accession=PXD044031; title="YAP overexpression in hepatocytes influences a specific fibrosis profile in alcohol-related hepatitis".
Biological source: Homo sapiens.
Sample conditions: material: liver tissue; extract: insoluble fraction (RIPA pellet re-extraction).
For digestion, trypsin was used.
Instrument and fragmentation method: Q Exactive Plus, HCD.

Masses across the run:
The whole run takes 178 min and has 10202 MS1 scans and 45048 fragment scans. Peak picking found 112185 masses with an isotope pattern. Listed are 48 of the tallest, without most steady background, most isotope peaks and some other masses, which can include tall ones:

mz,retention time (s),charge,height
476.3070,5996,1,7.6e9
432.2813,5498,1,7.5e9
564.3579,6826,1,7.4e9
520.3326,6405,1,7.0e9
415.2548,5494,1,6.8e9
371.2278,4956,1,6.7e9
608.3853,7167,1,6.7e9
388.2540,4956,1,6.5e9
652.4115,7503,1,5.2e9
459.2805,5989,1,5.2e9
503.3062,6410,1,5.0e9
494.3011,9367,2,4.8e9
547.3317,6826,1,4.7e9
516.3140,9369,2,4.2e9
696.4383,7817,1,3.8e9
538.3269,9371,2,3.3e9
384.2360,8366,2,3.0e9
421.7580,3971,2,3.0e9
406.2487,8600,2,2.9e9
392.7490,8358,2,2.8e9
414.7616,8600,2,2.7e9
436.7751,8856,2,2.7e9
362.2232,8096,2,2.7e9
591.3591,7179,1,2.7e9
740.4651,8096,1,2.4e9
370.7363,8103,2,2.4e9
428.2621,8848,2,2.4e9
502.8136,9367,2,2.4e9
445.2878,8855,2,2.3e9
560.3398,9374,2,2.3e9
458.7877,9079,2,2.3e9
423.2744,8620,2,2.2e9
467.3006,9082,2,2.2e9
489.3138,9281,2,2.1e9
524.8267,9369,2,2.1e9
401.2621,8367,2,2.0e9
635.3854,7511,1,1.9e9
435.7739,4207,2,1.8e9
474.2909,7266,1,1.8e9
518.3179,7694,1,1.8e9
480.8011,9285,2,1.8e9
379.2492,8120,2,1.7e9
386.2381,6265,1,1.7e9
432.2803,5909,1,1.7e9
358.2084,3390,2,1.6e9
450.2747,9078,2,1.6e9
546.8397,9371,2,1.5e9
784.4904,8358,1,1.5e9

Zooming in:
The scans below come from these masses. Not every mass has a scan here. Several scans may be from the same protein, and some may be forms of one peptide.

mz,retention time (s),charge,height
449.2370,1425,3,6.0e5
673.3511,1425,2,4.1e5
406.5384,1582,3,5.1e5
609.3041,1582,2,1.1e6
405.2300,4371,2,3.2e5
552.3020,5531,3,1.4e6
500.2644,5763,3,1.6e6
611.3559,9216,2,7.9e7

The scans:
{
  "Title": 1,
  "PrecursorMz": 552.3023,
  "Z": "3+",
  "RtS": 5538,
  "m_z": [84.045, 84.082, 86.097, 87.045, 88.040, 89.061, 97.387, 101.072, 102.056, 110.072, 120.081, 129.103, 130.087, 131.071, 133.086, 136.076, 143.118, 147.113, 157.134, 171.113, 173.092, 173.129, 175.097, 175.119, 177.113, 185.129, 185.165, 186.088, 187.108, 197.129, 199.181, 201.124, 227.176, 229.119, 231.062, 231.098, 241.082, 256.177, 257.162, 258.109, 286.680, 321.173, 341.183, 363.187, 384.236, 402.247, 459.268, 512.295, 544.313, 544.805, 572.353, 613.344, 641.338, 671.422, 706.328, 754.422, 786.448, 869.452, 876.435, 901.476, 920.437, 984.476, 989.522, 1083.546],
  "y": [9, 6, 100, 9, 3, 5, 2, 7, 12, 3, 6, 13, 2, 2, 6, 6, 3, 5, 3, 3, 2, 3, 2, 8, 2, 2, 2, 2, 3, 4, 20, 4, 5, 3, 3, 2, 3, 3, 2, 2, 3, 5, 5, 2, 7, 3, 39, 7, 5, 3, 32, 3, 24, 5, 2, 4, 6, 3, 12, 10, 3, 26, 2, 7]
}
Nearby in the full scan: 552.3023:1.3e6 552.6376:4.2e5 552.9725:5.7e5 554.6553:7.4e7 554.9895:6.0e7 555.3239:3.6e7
What each peak is: 175.119 -> y1 +R, 402.247 -> y3 +QV, 459.268 -> y4 +G, 572.353 -> y5 +I, 286.680 -> y5++, 671.422 -> y6 +V, 786.448 -> y7 +D, 901.476 -> y8 +D, 256.177 -> b2 +RV, 384.236 -> b3 +Q, 512.295 -> b4 +Q, 641.338 -> b5 +E, 321.173 -> b5++, 754.422 -> b6 +I, 869.452 -> b7 +D, 984.476 -> b8 +D, 1083.546 -> b9 +V, 257.162 -> y2-NH3, 613.344 -> a5, 143.118 -> int. IG-CO, 171.113 -> int. IG, 186.088 -> int. GQ, 201.124 -> int. ID-CO, 229.119 -> int. ID, 231.062 -> int. DD, 258.109 -> int. QE, 84.045 -> immonium E-H2O, 86.097 -> immonium L/I, 88.040 -> immonium D, 101.072 -> immonium Q, 102.056 -> immonium E
Plausible peptides: {"RVQQEIDDVIGQVR": "high, 99%"}

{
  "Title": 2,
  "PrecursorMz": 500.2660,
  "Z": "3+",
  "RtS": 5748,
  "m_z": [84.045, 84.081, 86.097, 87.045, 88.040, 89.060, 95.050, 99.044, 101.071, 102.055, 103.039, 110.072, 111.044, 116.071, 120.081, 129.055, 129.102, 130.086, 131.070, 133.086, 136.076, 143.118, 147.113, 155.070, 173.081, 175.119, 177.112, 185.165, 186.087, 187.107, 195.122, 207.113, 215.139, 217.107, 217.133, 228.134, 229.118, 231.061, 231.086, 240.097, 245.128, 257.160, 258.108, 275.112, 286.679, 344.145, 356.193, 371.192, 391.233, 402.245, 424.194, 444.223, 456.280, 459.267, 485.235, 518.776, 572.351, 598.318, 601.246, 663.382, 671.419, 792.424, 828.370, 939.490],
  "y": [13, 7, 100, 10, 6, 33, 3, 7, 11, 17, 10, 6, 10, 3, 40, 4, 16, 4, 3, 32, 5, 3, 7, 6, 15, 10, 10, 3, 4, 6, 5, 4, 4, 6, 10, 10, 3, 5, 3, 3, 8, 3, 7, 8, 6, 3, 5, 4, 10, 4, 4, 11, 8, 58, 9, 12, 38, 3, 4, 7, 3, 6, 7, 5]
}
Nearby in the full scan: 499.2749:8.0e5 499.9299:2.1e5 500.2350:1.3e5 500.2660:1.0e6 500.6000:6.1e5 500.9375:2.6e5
Relative to scan 1, the neutral mass is about 156.11 Da lighter. Recurring here: that scan's y1, y3, y4, y5, y5++ and y6. Moved by the same mass: that scan's b3 to 228.134 (b2 here), b4 to 356.193 (b3 here), b5 to 485.235 (b4 here), b6 to 598.318 (b5 here), b8 to 828.370 (b7 here).
What each peak is: 175.119 -> y1 +R, 402.245 -> y3 +QV, 459.267 -> y4 +G, 572.351 -> y5 +I, 286.679 -> y5++, 671.419 -> y6 +V, 228.134 -> b2 +VQ, 356.193 -> b3 +Q, 485.235 -> b4 +E, 598.318 -> b5 +I, 828.370 -> b7 +DD, 257.160 -> y2-NH3, 344.145 -> int. IDD, 371.192 -> int. QEI, 84.045 -> immonium E-H2O, 86.097 -> immonium L/I, 88.040 -> immonium D, 101.071 -> immonium Q, 102.055 -> immonium E
Plausible peptides: {"VQQEIDDVIGQVR": "high, 99%"}

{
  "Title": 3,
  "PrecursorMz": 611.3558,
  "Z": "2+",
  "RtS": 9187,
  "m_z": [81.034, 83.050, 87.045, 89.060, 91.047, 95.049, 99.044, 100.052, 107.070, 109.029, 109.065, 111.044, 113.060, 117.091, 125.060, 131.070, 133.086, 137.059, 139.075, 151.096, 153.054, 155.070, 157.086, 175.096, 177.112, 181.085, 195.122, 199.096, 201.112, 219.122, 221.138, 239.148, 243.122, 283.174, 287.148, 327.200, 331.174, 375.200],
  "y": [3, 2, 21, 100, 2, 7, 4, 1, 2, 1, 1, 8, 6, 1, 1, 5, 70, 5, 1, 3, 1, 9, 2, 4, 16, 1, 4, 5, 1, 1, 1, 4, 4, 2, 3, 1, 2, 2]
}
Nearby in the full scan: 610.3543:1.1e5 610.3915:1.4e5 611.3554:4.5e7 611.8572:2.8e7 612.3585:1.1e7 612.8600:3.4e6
What each peak is: none
Plausible peptides: not identified

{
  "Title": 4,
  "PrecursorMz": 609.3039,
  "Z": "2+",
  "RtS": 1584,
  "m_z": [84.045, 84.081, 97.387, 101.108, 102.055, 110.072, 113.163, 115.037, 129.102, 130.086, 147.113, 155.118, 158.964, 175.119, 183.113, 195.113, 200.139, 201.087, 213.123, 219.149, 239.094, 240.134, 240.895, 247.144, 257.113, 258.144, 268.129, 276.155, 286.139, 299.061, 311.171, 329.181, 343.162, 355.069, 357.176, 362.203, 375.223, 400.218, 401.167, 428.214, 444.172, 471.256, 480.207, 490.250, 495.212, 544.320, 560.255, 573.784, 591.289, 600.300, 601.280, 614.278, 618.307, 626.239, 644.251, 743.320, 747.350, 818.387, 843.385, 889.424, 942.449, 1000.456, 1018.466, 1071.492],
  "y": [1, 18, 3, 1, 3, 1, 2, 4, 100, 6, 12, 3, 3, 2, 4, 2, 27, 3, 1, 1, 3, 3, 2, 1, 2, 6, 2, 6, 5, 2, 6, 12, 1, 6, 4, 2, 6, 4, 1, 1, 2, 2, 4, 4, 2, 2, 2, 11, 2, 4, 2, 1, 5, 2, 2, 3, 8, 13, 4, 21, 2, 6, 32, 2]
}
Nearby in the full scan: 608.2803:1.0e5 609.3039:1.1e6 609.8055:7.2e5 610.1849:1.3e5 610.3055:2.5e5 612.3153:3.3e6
What each peak is: 147.113 -> y1 +K, 276.155 -> y2 +E, 375.223 -> y3 +V, 490.250 -> y4 +D, 618.307 -> y5 +Q, 747.350 -> y6 +E, 818.387 -> y7 +A, 889.424 -> y8 +A, 1018.466 -> y9 +E, 573.784 -> y10++ +K, 200.139 -> b2 +AK, 329.181 -> b3 +E, 400.218 -> b4 +A, 471.256 -> b5 +A, 600.300 -> b6 +E, 843.385 -> b8 +QD, 942.449 -> b9 +V, 1071.492 -> b10 +E, 129.102 -> y1-H2O, 130.086 -> y1-NH3, 258.144 -> y2-H2O, 601.280 -> y5-NH3, 1000.456 -> y9-H2O, 183.113 -> b2-NH3, 311.171 -> b3-H2O, 201.087 -> int. EA, 343.162 -> int. QDV, 401.167 -> int. EAAE, 444.172 -> int. AEQD, 84.045 -> immonium E-H2O, 84.081 -> immonium K-NH3, 101.108 -> immonium K, 102.055 -> immonium E
Plausible peptides: {"AKEAAEQDVEK": "high, 99%"}

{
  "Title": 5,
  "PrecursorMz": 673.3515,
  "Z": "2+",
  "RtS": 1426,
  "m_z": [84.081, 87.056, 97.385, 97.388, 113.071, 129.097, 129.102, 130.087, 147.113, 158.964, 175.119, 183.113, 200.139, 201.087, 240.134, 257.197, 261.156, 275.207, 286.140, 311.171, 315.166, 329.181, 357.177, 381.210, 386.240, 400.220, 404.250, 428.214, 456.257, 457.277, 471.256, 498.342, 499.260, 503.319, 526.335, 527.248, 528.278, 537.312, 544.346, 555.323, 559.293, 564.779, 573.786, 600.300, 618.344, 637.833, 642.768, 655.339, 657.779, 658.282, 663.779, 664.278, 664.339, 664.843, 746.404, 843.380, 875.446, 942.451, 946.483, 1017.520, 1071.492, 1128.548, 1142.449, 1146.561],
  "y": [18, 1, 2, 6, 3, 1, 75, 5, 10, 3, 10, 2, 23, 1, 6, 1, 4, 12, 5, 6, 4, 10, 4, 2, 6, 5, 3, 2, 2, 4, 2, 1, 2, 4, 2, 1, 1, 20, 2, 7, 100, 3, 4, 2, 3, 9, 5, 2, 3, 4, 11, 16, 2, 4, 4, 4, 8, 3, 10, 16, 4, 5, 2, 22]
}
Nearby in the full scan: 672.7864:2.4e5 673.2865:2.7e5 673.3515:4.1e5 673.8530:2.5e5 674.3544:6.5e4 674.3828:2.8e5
Against scan 4, this peptide measures about 128.10 Da heavier. Shared peaks include scan 4's b3, b4, b5, b6, b8, b9, b10 and y1. Shifted by that mass: that scan's y2 to 404.250 (y3 here), y3 to 503.319 (y4 here), y4 to 618.344 (y5 here), y5 to 746.404 (y6 here), y6 to 875.446 (y7 here).
What each peak is: 147.113 -> y1 +K, 275.207 -> y2 +K, 404.250 -> y3 +E, 503.319 -> y4 +V, 618.344 -> y5 +D, 746.404 -> y6 +Q, 875.446 -> y7 +E, 946.483 -> y8 +A, 1017.520 -> y9 +A, 1146.561 -> y10 +E, 573.786 -> y10++, 637.833 -> y11++ +K, 200.139 -> b2 +AK, 329.181 -> b3 +E, 400.220 -> b4 +A, 471.256 -> b5 +A, 600.300 -> b6 +E, 843.380 -> b8 +QD, 942.451 -> b9 +V, 1071.492 -> b10 +E, 129.102 -> y1-H2O, 130.087 -> y1-NH3, 257.197 -> y2-H2O, 386.240 -> y3-H2O, 1128.548 -> y10-H2O, 564.779 -> y10-H2O++, 183.113 -> b2-NH3, 311.171 -> b3-H2O, 527.248 -> b10-H2O++, 664.339 -> p-H2O++, 664.843 -> p-NH3++, 84.081 -> immonium K-NH3
Plausible peptides: {"AKEAAEQDVEKK": "high, 99%"}

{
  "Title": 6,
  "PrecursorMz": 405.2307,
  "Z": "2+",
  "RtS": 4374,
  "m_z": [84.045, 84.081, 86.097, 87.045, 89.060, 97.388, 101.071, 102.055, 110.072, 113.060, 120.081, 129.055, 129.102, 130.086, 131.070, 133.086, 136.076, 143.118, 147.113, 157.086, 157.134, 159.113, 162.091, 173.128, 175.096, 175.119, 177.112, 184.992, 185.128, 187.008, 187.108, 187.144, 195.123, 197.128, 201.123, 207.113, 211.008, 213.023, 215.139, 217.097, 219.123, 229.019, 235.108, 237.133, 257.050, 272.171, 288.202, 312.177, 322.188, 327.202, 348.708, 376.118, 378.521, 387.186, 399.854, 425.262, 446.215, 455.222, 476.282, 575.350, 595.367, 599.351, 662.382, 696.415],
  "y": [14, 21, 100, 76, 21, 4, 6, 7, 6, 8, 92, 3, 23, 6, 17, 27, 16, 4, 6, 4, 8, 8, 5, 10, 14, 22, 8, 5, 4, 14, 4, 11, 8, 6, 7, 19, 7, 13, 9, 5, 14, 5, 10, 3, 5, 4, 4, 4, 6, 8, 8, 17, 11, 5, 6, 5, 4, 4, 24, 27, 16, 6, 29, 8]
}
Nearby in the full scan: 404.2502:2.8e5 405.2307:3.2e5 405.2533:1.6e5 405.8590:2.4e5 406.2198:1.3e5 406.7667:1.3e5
What each peak is: 175.119 -> y1 +R, 288.202 -> y2 +L, 476.282 -> y4 +ST, 575.350 -> y5 +V, 662.382 -> y6 +S, 235.108 -> b2 +FS, 217.097 -> b2-H2O, 207.113 -> a2, 86.097 -> immonium L/I, 120.081 -> immonium F
Plausible peptides: {"FSVSTLR": "high, 99%"}

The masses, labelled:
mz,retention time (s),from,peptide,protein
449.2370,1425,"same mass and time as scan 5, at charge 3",AKEAAEQDVEKK,RPL13
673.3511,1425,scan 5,AKEAAEQDVEKK,RPL13
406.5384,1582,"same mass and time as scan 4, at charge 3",AKEAAEQDVEK,RPL13
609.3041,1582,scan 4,AKEAAEQDVEK,RPL13
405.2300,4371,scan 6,FSVSTLR,CYP2D6 (or a close relative)
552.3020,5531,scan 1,RVQQEIDDVIGQVR,CYP2D6 (or a close relative)
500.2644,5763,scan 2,VQQEIDDVIGQVR,CYP2D6 (or a close relative)
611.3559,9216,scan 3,"likely a PEG-type polymer or detergent, one of a series 44.026 Da apart in neutral mass",-

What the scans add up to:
- Scans 1, 2 and 6: 3 peptides of Cytochrome P450 2D6 (CYP2D6, P10635). These scans cover residues 134-140 and 330-343 of its 497 residues. Each could also come from a close relative.
- Scans 4 and 5: 2 peptides of Large ribosomal subunit protein eL13 (RPL13, P26373). These scans cover residues 199-210 of its 211 residues.